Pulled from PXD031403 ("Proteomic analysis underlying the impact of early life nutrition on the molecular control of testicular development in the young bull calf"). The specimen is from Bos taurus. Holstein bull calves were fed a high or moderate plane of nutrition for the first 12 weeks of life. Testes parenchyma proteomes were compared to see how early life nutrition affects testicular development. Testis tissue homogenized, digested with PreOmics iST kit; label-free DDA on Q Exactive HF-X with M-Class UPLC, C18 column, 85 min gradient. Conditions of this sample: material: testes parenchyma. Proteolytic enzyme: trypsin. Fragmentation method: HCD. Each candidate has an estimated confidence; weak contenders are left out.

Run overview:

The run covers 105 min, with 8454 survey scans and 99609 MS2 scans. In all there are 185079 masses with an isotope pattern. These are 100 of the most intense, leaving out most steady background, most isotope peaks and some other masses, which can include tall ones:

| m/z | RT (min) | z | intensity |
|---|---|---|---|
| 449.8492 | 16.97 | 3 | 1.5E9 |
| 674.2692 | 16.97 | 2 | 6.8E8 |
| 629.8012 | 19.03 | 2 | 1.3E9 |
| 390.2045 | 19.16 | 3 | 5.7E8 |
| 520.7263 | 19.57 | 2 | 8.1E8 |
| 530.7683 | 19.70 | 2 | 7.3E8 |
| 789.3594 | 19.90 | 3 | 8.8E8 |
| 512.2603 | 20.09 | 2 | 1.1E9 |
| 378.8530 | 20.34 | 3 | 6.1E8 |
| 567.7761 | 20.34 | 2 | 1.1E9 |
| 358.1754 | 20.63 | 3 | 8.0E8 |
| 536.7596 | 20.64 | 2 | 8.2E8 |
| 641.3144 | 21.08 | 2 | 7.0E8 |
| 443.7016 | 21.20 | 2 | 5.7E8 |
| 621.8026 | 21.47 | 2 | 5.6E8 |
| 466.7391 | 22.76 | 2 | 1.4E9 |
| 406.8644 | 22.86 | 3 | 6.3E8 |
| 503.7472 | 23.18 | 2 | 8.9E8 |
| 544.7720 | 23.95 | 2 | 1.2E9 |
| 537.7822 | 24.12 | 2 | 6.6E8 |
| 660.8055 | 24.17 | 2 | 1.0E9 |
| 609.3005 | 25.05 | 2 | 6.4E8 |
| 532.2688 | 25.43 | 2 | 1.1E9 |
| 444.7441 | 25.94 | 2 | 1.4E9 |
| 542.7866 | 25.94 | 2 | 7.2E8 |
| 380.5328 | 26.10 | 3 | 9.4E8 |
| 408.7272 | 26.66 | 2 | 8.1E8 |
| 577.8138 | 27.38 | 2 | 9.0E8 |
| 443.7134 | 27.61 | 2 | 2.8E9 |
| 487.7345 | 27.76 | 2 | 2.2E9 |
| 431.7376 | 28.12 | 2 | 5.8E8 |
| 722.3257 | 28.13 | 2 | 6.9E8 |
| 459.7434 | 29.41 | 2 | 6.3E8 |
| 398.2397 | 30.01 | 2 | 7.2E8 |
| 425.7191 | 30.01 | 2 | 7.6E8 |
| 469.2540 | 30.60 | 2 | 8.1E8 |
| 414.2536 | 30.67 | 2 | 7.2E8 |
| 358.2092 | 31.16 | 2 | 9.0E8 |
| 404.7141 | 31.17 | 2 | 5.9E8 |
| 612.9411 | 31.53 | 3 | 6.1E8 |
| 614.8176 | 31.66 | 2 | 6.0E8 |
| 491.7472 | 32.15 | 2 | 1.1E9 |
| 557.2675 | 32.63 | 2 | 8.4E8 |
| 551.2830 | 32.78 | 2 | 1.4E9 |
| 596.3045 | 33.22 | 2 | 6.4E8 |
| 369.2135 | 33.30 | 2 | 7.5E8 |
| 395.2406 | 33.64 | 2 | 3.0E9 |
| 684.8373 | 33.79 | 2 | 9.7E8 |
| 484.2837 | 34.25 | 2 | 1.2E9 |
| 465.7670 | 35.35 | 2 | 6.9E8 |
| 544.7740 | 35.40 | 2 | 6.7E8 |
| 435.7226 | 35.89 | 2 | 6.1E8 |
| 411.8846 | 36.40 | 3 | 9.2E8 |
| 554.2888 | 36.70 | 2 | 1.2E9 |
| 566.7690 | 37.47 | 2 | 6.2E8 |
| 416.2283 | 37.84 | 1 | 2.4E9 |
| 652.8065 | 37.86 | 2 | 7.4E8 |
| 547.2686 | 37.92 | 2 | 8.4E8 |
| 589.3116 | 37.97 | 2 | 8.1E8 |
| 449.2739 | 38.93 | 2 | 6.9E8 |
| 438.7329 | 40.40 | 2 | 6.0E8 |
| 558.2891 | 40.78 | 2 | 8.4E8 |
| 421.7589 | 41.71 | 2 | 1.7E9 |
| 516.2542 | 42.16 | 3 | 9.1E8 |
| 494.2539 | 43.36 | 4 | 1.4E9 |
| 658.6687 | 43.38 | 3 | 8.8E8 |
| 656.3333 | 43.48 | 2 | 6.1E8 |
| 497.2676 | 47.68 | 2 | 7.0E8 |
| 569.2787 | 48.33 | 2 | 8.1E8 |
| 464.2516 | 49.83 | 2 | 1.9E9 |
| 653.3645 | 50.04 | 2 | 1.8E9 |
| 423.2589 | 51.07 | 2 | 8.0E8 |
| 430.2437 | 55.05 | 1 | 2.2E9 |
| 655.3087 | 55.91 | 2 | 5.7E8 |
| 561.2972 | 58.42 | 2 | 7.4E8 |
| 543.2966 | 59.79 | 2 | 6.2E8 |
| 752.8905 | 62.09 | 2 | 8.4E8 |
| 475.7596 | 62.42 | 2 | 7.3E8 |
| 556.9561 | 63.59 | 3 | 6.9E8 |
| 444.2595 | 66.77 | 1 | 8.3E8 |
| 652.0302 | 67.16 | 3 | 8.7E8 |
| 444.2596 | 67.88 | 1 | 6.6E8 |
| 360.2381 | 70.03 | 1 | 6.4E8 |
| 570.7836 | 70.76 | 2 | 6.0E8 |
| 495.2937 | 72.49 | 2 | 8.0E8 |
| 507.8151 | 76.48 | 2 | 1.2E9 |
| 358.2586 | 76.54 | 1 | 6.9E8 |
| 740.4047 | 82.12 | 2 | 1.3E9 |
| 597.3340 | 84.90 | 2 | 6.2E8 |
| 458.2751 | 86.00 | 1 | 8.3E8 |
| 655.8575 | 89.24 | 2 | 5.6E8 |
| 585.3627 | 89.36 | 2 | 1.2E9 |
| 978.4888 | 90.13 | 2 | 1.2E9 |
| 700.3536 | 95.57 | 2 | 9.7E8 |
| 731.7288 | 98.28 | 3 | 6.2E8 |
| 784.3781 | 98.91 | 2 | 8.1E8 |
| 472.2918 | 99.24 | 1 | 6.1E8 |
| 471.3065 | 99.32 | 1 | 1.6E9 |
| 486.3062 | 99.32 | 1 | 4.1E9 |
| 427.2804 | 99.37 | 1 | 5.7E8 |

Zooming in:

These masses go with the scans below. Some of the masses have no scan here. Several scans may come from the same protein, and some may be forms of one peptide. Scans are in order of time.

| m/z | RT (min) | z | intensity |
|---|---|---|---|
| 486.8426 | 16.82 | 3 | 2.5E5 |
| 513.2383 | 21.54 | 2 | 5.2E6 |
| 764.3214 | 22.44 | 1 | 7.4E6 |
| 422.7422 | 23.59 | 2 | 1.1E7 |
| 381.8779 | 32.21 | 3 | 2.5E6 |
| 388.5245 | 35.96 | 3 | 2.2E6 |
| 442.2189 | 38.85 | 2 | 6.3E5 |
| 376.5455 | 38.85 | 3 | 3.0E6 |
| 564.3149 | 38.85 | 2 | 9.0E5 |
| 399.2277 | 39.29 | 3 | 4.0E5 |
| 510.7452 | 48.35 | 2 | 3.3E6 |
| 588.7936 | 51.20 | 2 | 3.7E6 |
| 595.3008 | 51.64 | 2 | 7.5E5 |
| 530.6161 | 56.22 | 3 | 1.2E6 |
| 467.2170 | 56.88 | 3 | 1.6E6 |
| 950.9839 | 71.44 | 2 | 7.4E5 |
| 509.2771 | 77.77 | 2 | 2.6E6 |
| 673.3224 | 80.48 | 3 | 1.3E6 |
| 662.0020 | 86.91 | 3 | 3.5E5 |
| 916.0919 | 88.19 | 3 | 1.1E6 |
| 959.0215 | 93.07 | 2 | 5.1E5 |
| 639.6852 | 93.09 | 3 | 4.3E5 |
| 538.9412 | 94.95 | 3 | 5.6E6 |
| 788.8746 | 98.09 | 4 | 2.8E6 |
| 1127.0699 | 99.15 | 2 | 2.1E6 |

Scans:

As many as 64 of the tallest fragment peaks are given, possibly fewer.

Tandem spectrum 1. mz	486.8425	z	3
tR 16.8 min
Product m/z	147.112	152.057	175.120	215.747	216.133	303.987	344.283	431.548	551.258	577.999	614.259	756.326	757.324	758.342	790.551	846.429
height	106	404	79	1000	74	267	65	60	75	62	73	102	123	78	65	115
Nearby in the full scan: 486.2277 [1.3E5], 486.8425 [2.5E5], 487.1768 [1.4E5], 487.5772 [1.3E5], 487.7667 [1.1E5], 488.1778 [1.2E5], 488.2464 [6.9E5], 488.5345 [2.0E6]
Annotated peaks: none made
Match: no peptide assigned

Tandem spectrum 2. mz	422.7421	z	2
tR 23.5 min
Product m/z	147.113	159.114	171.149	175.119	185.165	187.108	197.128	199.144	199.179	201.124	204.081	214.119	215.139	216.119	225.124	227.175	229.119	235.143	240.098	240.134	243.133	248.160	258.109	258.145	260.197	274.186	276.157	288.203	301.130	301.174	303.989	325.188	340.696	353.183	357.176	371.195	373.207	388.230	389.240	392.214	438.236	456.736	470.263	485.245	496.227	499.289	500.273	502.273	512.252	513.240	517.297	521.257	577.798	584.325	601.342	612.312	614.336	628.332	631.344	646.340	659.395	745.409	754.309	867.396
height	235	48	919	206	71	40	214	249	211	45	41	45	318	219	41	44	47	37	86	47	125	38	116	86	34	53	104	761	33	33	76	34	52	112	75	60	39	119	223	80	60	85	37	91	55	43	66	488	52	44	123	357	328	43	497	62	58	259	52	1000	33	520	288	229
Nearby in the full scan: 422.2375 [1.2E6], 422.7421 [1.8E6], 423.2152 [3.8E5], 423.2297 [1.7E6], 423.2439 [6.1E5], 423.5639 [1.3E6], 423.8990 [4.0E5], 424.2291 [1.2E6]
Annotated peaks:
147.11 → y1
276.16 → y2
389.24 → y3
517.30 → y4
646.34 → y5
745.41 → y6
373.21 → y6++
199.14 → b2
258.15 → y2-H2O
499.29 → y4-H2O
500.27 → y4-NH3
628.33 → y5-H2O
438.24 → b4-H2O
171.15 → a2
353.18 → int. EQL-H2O
357.18 → int. VEQ
371.20 → int. EQL
470.26 → int. VEQL
Match: VVEQLEK
Estimated confidence: very high
Source protein: Dipeptidyl peptidase 3 (DPP3, A0AAA9T7D8)

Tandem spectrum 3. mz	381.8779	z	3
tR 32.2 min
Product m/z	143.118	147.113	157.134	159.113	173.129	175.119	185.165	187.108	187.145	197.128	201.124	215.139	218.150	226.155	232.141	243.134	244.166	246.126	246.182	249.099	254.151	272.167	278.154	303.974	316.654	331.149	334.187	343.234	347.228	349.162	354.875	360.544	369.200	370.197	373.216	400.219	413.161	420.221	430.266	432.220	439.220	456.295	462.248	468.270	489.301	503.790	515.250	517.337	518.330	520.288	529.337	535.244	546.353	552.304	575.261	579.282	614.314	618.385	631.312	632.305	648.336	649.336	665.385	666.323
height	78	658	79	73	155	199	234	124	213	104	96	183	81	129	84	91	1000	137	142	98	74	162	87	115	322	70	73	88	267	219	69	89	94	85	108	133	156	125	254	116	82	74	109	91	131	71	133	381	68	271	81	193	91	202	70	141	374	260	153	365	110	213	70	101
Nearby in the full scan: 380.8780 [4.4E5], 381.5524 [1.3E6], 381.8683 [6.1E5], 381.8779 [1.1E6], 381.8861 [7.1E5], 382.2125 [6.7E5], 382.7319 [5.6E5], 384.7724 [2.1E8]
Annotated peaks:
147.11 → y1
246.18 → y2
347.23 → y3
517.34 → y5
618.39 → y6
413.16 → b3
349.16 → b3-CH4SO
462.25 → b4-CH4SO
360.54 → p-CH4SO+++
Match: M[Oxidation]QHITGLTVK
Estimated confidence: very high
Source protein: procollagen-proline 4-dioxygenase (P4HA2, F1MJQ4)
Probably co-isolated: VKGDVDVSVPK, 3+, precursor 381.55. Ions: y2 244.17, y3 343.23, b4 400.22, y4 430.27, y5 529.34, b6 614.31

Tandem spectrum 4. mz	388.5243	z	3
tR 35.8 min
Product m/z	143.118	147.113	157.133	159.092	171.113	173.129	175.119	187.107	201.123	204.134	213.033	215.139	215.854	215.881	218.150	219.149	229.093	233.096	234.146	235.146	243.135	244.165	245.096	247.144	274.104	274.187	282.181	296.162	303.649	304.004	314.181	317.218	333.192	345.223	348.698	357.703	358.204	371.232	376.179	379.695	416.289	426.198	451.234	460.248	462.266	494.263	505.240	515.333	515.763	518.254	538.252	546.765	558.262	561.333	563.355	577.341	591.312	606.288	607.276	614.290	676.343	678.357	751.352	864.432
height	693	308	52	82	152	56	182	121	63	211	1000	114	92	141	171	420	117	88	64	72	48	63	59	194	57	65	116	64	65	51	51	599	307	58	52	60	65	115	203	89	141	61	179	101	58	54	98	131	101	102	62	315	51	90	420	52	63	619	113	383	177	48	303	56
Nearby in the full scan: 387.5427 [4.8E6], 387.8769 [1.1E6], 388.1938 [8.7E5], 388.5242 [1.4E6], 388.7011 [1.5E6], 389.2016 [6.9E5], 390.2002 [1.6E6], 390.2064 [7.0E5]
Annotated peaks:
175.12 → y1
451.23 → y3
614.29 → y4
751.35 → y5
376.18 → y5++
864.43 → y6
518.25 → y8++
546.77 → y9++
538.25 → y9-NH3++
Match: AGGNLHYFER
Estimated confidence: very high
Source protein: procollagen-proline 4-dioxygenase (P4HA2, F1MJQ4)

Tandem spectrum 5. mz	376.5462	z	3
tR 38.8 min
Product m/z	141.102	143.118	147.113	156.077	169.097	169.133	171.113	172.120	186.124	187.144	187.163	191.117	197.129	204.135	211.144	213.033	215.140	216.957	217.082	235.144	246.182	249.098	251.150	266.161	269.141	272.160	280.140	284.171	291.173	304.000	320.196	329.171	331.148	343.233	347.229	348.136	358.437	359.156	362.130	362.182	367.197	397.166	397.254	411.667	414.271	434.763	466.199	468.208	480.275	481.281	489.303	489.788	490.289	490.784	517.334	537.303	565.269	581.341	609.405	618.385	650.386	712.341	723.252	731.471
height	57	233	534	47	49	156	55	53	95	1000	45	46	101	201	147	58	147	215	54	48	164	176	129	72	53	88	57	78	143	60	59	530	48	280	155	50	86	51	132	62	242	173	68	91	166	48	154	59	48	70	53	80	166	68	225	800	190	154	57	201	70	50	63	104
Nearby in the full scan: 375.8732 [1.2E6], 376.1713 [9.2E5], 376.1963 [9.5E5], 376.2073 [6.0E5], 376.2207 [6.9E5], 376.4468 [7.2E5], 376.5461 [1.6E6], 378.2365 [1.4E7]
Against scan 3, this peptide measures about 16.00 Da lighter. Shared peaks include that scan's y1, y2, y3, y5 and y6. Shifted by that mass: scan 3's b3 to 397.17.
Annotated peaks:
147.11 → y1
246.18 → y2
347.23 → y3
517.33 → y5
618.39 → y6
731.47 → y7
434.76 → y8++
397.17 → b3
489.79 → y9-H2O++
490.29 → y9-NH3++
Match: MQHITGLTVK
Estimated confidence: very high
Source protein: procollagen-proline 4-dioxygenase (P4HA2, F1MJQ4)
Probably co-isolated: TLGLYGK, 2+, precursor 376.22. Ions: y2 204.14, b2 215.14, b3 272.16, y3 367.20, y5 537.30, y6 650.39

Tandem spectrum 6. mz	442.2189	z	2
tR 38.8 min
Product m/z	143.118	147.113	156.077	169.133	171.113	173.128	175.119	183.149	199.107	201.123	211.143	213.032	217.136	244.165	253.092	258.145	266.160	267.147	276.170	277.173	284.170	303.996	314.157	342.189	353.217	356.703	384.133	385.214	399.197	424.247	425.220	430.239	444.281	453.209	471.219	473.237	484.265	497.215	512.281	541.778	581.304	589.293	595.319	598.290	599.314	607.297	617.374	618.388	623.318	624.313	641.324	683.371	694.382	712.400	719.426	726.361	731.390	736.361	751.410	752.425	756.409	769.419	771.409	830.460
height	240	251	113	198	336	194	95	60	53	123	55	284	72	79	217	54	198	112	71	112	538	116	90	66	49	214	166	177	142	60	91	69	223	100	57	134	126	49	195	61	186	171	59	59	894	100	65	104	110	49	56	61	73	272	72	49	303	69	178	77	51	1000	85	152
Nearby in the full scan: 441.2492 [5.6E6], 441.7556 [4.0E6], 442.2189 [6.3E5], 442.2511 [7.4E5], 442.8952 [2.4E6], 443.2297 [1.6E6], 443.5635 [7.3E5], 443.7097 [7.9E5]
Annotated peaks:
175.12 → y1
589.29 → y5
736.36 → y6
471.22 → y4-NH3
267.15 → a2
Match: FFTTPDR
Estimated confidence: high
Source protein: Fibroleukin (FGL2, Q29RY7)
Probably co-isolated: LMDHVGTEPSIK, 3+, precursor 442.90. Ions: y1 147.11, y4 444.28, b4 497.22, y7 731.39, y8 830.46

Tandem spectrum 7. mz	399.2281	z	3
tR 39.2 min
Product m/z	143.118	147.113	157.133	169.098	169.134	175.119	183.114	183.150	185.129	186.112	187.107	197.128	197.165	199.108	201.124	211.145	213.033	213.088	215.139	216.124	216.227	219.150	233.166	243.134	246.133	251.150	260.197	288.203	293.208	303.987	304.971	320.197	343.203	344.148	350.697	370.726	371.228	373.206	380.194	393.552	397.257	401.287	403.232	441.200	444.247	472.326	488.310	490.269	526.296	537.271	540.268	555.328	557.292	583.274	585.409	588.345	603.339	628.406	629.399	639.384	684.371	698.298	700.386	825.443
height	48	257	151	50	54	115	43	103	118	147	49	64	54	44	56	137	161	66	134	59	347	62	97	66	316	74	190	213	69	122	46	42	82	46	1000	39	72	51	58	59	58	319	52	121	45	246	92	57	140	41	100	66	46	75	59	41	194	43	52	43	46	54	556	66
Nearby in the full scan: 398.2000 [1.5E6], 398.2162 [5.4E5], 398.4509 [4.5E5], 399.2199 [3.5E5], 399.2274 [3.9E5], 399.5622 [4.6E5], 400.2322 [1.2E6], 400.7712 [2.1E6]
Annotated peaks:
147.11 → y1
260.20 → y2
397.26 → y3
526.30 → y4
639.38 → y5
320.20 → y5++
825.44 → y7
371.23 → b3
557.29 → b5
540.27 → b5-NH3
393.55 → p-NH3+++
Match: KIEADLEHLK
Estimated confidence: high
Source protein: Rho guanine nucleotide exchange factor 12 (ARHGEF12, A0A3Q1MN47)

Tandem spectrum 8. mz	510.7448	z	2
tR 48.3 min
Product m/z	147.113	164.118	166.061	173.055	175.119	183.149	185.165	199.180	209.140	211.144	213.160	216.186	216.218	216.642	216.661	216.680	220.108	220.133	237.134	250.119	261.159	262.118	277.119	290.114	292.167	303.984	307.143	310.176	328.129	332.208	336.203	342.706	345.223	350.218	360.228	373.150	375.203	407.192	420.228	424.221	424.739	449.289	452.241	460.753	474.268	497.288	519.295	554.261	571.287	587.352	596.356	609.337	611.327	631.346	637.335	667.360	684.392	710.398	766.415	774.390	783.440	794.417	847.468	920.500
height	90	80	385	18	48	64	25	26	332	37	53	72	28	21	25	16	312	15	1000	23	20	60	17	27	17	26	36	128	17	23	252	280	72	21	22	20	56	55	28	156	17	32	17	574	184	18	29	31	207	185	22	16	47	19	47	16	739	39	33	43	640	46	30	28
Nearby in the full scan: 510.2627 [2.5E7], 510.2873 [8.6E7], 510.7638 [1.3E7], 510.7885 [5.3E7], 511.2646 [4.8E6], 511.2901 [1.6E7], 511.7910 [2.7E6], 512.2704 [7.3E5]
Annotated peaks: none made
Match: no confident match
Part of the spectrum fits: VHVIFNYK, 2+, precursor 510.29. Ions: y1 147.11, b2 237.13, y2 310.18, b3 336.20, y3 424.22, b4 449.29, y4 571.29, b5 596.36, b6 710.40, y6 783.44, y7 920.50

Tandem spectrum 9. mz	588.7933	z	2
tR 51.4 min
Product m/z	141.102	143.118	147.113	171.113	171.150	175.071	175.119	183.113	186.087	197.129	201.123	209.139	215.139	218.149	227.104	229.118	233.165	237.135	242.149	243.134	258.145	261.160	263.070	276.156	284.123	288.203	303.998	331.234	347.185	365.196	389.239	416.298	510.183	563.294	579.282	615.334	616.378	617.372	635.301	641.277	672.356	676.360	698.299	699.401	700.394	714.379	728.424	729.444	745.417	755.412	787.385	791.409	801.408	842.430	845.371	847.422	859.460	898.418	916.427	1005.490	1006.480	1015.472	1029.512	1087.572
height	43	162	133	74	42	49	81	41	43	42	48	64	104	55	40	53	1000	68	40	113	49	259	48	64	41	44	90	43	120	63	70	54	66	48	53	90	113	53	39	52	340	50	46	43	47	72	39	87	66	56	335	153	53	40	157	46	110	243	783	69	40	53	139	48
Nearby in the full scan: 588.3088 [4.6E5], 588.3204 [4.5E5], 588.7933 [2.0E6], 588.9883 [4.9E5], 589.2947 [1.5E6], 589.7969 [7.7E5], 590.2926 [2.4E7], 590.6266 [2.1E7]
Annotated peaks:
147.11 → y1
276.16 → y2
389.24 → y3
615.33 → y5
672.36 → y6
787.39 → y7
916.43 → y8
1029.51 → y9
261.16 → b2
258.15 → y2-H2O
898.42 → y8-H2O
233.17 → a2
215.14 → int. LE-CO
227.10 → int. PE
243.13 → int. LE
284.12 → int. GPE
Match: FLEDGPELEK
Estimated confidence: very high
Source protein: Dipeptidyl peptidase 3 (DPP3, A0AAA9T7D8)
Probably co-isolated: HVQPTLDLNEAELRK, 3+, precursor 588.32. Ions: b2 237.14, b3 365.20, y3 416.30, b5 563.29, y5 616.38, y6 745.42, b7 791.41, y7 859.46, y9 1087.57

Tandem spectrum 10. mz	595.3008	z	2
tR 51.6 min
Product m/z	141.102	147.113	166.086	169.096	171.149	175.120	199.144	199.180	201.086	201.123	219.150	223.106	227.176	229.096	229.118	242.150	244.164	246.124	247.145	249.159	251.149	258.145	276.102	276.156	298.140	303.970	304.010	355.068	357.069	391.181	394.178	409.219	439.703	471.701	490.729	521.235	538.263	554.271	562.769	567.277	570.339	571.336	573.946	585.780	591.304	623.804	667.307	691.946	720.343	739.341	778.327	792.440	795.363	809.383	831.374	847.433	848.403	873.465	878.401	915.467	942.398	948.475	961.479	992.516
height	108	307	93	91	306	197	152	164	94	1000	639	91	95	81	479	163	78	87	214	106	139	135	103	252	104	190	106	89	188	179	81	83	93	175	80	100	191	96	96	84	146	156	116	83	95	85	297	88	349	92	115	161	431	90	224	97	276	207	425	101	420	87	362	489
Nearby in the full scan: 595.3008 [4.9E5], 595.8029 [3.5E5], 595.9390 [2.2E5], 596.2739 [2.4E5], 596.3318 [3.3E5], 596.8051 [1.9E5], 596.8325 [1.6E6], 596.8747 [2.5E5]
Annotated peaks:
147.11 → y1
276.16 → y2
391.18 → y3
591.30 → y5
720.34 → y6
848.40 → y7
961.48 → y8
229.12 → b2
258.15 → y2-H2O
831.37 → y7-NH3
201.12 → a2
Match: DILQETVDEK
Estimated confidence: very high
Source protein: Centrosomal protein 135 (CEP135, F1ME99)
Probably co-isolated: FVM[Oxidation]QEEFSR, 2+, precursor 594.77. Ions: y1 175.12, b2 247.15, b3 394.18, y3 409.22, y4 538.26, y5 667.31, y6 795.36, y7 942.40

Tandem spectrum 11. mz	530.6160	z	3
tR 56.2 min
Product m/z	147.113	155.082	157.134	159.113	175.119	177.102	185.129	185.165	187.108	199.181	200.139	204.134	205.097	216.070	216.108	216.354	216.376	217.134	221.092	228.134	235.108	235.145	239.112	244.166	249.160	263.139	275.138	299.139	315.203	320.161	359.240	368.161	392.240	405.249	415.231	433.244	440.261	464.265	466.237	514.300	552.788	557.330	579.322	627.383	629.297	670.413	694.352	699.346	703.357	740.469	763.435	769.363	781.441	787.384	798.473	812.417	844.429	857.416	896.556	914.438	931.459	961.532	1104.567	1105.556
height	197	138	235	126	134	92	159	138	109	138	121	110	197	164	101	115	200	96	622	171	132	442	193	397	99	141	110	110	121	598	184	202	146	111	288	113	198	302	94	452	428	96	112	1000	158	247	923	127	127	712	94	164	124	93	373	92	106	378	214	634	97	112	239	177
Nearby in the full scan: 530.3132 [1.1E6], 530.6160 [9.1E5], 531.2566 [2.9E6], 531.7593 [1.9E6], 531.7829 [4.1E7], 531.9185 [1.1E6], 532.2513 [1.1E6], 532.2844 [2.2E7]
Annotated peaks: none made
Match: no peptide assigned

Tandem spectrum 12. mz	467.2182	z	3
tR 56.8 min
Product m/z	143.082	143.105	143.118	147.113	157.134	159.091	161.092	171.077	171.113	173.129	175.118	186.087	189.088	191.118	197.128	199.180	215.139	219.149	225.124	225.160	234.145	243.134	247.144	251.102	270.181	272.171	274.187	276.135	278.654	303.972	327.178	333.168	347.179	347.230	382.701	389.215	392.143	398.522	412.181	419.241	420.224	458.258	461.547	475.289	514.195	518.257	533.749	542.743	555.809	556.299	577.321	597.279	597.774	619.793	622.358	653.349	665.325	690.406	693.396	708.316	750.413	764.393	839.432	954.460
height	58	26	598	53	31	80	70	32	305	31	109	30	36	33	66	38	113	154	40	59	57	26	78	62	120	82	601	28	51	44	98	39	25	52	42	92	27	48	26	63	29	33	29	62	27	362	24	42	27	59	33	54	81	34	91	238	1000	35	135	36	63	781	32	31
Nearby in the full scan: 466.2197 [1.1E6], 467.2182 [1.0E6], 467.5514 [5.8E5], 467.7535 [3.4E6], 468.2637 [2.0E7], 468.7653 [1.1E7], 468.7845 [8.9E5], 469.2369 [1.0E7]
Annotated peaks:
175.12 → y1
272.17 → y2
419.24 → y3
556.30 → y4
278.65 → y4++
653.35 → y5
327.18 → y5++
839.43 → y6
420.22 → y6++
954.46 → y7
189.09 → b2
533.75 → y8-NH3++
597.28 → y9-H2O++
597.77 → y9-NH3++
171.08 → b2-H2O
161.09 → a2
461.55 → p-NH3+++
159.09 → immonium W
Match: STQEDWPHFPR
Estimated confidence: very high
Source protein: Rho guanine nucleotide exchange factor 12 (ARHGEF12, A0A3Q1MN47)
Probably co-isolated: GIVFEDVR, 2+, precursor 467.75. Ions: b2 171.11, b3 270.18, y2 274.19, y3 389.22, y4 518.26, y5 665.33, y6 764.39

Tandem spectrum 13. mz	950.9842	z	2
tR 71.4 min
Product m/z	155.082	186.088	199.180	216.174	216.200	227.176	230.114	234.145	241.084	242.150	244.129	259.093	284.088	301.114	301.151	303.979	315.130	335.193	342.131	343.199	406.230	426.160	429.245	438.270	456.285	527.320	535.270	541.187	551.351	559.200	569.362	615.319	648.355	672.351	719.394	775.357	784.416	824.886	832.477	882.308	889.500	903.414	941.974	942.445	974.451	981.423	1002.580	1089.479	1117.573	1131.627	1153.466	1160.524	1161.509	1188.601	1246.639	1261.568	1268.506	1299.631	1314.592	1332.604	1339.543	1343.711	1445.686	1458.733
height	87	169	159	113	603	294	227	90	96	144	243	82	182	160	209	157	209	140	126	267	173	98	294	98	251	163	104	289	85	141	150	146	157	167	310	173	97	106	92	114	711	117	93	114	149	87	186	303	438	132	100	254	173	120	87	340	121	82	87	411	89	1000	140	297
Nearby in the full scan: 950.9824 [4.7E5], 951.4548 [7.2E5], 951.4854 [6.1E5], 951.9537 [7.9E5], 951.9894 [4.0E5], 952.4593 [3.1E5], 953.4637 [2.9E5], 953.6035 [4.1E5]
Annotated peaks:
244.13 → y2
301.15 → y3
429.25 → y4
615.32 → y5
775.36 → y6
903.41 → y7
974.45 → y8
1089.48 → y9
1160.52 → y10
1261.57 → y11
1332.60 → y12
1445.69 → y13
227.18 → b2
456.29 → b4
569.36 → b5
1314.59 → y12-H2O
438.27 → b4-H2O
551.35 → b5-H2O
199.18 → a2
941.97 → p-H2O++
315.13 → int. DAQ
343.20 → int. LTQ
Match: ILTQLATADAQC[Carbamidomethyl]WKGPQ
Estimated confidence: very high
Source protein: Dipeptidyl peptidase 3 (DPP3, A0AAA9T7D8)
Probably co-isolated: EEGQDPDEIGIALEATSK, 2+, precursor 951.46. Ions: y2 234.15, b2 259.09, y3 335.19, y4 406.23, y5 535.27, b5 559.20, y6 648.36, y7 719.39, y8 832.48, y9 889.50, y10 1002.58, y11 1131.63, y13 1343.71, y14 1458.73

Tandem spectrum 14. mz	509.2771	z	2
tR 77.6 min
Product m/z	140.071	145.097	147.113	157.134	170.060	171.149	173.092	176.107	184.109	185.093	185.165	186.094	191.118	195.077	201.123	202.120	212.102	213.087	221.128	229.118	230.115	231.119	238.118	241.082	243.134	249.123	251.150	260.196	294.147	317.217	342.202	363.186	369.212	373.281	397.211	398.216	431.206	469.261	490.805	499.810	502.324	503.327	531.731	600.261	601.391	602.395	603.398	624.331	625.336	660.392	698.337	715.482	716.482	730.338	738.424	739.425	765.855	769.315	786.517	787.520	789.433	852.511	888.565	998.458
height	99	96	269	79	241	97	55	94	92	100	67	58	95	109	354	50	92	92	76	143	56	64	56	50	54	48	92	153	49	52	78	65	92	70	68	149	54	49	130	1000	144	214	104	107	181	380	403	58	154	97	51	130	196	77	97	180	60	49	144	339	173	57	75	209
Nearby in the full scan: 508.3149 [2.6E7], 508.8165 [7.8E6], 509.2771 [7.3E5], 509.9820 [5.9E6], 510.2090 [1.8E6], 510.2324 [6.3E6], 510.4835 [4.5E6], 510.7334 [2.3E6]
Annotated peaks:
147.11 → y1
363.19 → y3
660.39 → y6
789.43 → y7
229.12 → b2
201.12 → a2
Match: DLEALLTDK
Estimated confidence: high
Source protein: PGM5 protein (PGM5, A6QNJ7)

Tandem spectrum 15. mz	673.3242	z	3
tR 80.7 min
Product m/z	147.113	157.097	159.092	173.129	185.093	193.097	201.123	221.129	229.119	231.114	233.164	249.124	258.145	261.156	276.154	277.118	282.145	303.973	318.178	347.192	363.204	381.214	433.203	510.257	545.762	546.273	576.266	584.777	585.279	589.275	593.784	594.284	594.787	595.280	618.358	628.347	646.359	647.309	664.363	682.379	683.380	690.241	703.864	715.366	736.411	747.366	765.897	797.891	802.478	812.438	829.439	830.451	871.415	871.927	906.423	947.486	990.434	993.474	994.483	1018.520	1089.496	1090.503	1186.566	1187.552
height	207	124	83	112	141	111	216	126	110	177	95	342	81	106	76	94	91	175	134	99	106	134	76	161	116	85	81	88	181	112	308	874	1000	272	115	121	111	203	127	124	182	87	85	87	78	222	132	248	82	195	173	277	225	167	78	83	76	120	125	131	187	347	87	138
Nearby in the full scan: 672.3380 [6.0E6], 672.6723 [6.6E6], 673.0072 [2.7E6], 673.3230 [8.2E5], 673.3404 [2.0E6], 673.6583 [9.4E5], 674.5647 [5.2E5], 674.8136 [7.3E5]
Annotated peaks:
147.11 → y1
276.15 → y2
347.19 → y3
510.26 → y4
647.31 → y11++
747.37 → y13++
797.89 → y14++
871.42 → y15++
277.12 → b2
258.15 → y2-H2O
715.37 → y13-CH4SO++
765.90 → y14-CH4SO++
249.12 → a2
Match: EFFTSIGHM[Oxidation]TDLIYAEK
Estimated confidence: very high
Source protein: procollagen-proline 4-dioxygenase (P4HA2, F1MJQ4)

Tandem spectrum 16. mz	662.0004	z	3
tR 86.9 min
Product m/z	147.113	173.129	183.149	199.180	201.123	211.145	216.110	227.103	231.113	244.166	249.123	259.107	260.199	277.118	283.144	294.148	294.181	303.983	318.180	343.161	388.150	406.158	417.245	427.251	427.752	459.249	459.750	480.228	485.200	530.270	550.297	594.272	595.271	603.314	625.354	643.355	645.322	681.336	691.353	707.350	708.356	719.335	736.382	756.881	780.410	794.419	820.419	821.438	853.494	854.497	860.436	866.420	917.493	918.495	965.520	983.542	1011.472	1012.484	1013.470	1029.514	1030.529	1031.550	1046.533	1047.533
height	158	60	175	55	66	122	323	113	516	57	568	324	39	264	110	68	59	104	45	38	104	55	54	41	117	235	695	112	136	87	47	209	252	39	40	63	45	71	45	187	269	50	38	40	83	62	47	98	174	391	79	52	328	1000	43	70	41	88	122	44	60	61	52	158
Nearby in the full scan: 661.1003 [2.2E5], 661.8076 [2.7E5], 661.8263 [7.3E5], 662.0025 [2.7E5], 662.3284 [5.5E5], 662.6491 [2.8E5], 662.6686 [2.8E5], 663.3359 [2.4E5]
Annotated peaks:
147.11 → y1
260.20 → y2
860.44 → y7
1030.53 → y9
550.30 → b5
681.34 → b6
794.42 → b7
1011.47 → b9
Match: LGHELMLC[Carbamidomethyl]GLDDQELLK
Estimated confidence: high
Source protein: HAUS augmin like complex subunit 7 (HAUS7, A0AAA9SKB6)
Probably co-isolated: EFEPLLNWM[Oxidation]K, 2+, precursor 661.83. Ions: b2 277.12, y2 294.15, b3 406.16, y3 480.23, y4 594.27, y5 707.35, y7 917.49, y8 1046.53

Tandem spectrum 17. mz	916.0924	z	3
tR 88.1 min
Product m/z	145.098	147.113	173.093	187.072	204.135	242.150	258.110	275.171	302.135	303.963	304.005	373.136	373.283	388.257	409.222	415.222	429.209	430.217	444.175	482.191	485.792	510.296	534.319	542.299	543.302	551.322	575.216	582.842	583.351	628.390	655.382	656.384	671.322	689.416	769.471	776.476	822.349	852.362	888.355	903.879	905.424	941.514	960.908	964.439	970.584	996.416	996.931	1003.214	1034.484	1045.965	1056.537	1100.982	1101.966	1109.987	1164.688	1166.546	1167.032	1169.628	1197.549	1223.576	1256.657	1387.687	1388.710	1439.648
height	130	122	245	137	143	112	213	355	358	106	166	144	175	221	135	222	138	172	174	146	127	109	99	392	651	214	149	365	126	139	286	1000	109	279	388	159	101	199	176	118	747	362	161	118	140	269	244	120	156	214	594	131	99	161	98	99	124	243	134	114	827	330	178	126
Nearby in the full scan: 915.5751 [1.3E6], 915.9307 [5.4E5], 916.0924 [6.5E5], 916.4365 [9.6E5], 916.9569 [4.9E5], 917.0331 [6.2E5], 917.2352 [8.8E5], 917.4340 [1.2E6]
Annotated peaks:
409.22 → y3
671.32 → y5
905.42 → y7
1034.48 → y8
1197.55 → y9
1439.65 → y12
822.35 → y14++
903.88 → y15++
960.91 → y16++
996.42 → y17++
1045.97 → y18++
1109.99 → y19++
1166.55 → y20++
173.09 → b2
302.14 → b3
415.22 → b4
1100.98 → y19-H2O++
510.30 → b5-H2O
145.10 → a2
Match: TAELLQVANYGM[Oxidation]GGQYEPHFDFSR
Estimated confidence: very high
Source protein: procollagen-proline 4-dioxygenase (P4HA2, F1MJQ4)
Probably co-isolated: GEADAMSLDGGYLYIAGK, 2+, precursor 915.93. Ions: y1 147.11, b2 187.07, y2 204.14, b3 258.11, y3 275.17, b4 373.14, y4 388.26, b5 444.18, y5 551.32, b6 575.22, y9 941.51, y10 1056.54, y11 1169.63, y12 1256.66

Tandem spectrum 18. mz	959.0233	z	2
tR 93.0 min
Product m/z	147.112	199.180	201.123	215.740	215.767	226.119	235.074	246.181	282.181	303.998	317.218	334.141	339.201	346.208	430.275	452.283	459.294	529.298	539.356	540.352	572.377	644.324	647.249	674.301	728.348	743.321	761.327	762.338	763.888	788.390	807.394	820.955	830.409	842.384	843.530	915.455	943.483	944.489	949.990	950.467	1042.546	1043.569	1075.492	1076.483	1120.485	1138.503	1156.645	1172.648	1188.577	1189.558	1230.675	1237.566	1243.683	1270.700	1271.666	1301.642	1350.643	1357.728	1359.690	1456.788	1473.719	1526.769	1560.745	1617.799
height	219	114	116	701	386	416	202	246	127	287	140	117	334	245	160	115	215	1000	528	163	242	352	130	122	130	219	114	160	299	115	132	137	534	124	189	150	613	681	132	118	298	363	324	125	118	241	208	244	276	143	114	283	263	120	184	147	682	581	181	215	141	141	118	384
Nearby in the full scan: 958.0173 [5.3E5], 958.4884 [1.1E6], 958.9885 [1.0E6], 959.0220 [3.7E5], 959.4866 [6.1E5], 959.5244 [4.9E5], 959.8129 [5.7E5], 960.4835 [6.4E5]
Annotated peaks:
147.11 → y1
346.21 → y3
459.29 → y4
572.38 → y5
843.53 → y8
1172.65 → y11
1243.68 → y12
1357.73 → y13
1456.79 → y14
199.18 → a2
Match: ILSM[Oxidation]VNADDVSAIILAQK
Estimated confidence: very high
Source protein: KxDL motif-containing protein 1 (KXD1, Q3SZV2)
Probably co-isolated: ISVGSDSDLVIWDPDAVK, 2+, precursor 958.49. Ions: b2 201.12, y2 246.18, y3 317.22, y5 529.30, y6 644.32, b8 761.33, y8 943.48, y9 1042.55

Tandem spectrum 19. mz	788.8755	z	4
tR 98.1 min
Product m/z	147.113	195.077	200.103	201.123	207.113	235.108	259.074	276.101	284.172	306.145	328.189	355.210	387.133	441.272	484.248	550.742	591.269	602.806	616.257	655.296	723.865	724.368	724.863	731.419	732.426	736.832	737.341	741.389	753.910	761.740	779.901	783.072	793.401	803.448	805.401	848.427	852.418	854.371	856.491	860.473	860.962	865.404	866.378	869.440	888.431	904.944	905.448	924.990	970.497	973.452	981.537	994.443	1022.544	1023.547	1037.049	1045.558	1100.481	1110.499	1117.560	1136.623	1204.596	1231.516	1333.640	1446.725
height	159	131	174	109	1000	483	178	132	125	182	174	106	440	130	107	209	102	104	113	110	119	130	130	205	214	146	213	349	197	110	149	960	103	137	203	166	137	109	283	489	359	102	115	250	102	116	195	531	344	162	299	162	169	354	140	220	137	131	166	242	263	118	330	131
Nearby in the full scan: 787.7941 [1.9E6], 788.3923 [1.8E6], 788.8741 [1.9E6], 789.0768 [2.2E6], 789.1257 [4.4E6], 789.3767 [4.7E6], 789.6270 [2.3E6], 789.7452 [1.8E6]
Annotated peaks:
147.11 → y1
284.17 → y2
355.21 → y3
484.25 → y4
741.39 → y7
869.44 → y8
970.50 → y9
1117.56 → y10
1204.60 → y11
602.81 → y11++
1333.64 → y12
1446.73 → y13
723.87 → y13++
805.40 → y14++
904.94 → y16++
235.11 → b2
306.15 → b3
1100.48 → b10
550.74 → b10++
1231.52 → b11
616.26 → b11++
724.37 → y7-NH3
852.42 → y8-NH3
207.11 → a2
905.45 → y16++ iso1
Match: AYAANSHQEQMLAQYIESFTQGSIEAHK
Estimated confidence: very high
Source protein: Dipeptidyl peptidase 3 (DPP3, A0AAA9T7D8)

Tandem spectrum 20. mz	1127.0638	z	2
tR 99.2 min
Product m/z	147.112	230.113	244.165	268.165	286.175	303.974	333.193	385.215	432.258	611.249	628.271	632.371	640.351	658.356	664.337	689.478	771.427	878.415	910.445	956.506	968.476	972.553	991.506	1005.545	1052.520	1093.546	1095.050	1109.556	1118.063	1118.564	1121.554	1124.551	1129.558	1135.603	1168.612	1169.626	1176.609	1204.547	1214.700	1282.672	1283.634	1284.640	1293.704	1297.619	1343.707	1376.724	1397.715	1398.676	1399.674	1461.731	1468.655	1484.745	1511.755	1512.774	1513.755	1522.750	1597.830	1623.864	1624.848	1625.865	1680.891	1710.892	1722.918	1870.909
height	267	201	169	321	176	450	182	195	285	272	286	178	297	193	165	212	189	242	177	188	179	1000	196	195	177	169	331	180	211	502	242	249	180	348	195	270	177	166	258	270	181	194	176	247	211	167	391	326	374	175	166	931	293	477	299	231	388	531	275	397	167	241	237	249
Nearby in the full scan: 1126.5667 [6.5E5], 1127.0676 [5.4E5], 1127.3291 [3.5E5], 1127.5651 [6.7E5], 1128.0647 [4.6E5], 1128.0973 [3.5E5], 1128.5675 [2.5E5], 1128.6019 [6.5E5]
Annotated peaks:
147.11 → y1
385.22 → y3
1168.61 → y11
1283.63 → y12
1398.68 → y13
1511.76 → y14
1624.85 → y15
628.27 → b6
611.25 → b6-NH3
1118.06 → p-NH3++
1118.56 → p-NH3++ iso1
1169.63 → y11 iso1
1284.64 → y12 iso1
1399.67 → y13 iso1
1625.87 → y15 iso1
Match: DGPLNMILDDGGDLTNLIHTK selected as M+1
Estimated confidence: low
Alternatives: DGPLNMILDDGGDLTN[Deamidated]LIHTK [very low]
A deamidated peptide is hard to tell from a heavier isotope of the unmodified one.
Source protein: Adenosylhomocysteinase (AHCY, Q3MHL4), if the peptide is right

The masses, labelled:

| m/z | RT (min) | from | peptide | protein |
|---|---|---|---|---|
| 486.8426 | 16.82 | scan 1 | unlabelled | - |
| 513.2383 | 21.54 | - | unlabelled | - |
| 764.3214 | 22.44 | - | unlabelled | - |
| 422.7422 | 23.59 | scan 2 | VVEQLEK | DPP3 |
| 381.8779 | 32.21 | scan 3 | M[Oxidation]QHITGLTVK | P4HA2 |
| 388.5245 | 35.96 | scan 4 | AGGNLHYFER | P4HA2 |
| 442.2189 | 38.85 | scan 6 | FFTTPDR | FGL2 |
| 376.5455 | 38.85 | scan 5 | MQHITGLTVK | P4HA2 |
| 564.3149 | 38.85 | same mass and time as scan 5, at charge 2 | MQHITGLTVK | P4HA2 |
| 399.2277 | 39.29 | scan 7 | KIEADLEHLK | ARHGEF12 |
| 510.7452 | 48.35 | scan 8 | unlabelled | - |
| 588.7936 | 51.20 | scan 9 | FLEDGPELEK | DPP3 |
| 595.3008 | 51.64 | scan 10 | DILQETVDEK | CEP135 |
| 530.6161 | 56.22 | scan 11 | unlabelled | - |
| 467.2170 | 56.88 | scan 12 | STQEDWPHFPR | ARHGEF12 |
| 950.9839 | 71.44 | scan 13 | ILTQLATADAQC[Carbamidomethyl]WKGPQ | DPP3 |
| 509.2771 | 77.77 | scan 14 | DLEALLTDK | PGM5 |
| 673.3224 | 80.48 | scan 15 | EFFTSIGHM[Oxidation]TDLIYAEK | P4HA2 |
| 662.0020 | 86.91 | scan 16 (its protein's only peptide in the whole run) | LGHELMLC[Carbamidomethyl]GLDDQELLK | HAUS7 (rests on one peptide) |
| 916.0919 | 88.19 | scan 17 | TAELLQVANYGM[Oxidation]GGQYEPHFDFSR | P4HA2 |
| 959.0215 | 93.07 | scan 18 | ILSM[Oxidation]VNADDVSAIILAQK | KXD1 |
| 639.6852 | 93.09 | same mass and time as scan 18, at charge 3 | ILSM[Oxidation]VNADDVSAIILAQK | KXD1 |
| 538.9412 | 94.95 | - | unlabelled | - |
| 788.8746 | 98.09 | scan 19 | AYAANSHQEQMLAQYIESFTQGSIEAHK | DPP3 |
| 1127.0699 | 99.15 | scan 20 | DGPLNMILDDGGDLTNLIHTK selected as M+1 (only a guess) | AHCY, if the peptide is right |

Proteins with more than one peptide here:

- Scans 2, 9, 13 and 19: 4 peptides of Dipeptidyl peptidase 3 (DPP3, A0AAA9T7D8). These scans cover residues 278-284, 287-314 and 724-750 of its 750 residues.
- Scans 3, 4, 5, 15 and 17: 4 peptides of procollagen-proline 4-dioxygenase (P4HA2, F1MJQ4). These scans cover residues 22-38, 254-263 and 413-446 of its 544 residues.
- Scans 7 and 12: 2 peptides of Rho guanine nucleotide exchange factor 12 (ARHGEF12, A0A3Q1MN47). These scans cover residues 1273-1283 and 1509-1518 of its 1544 residues.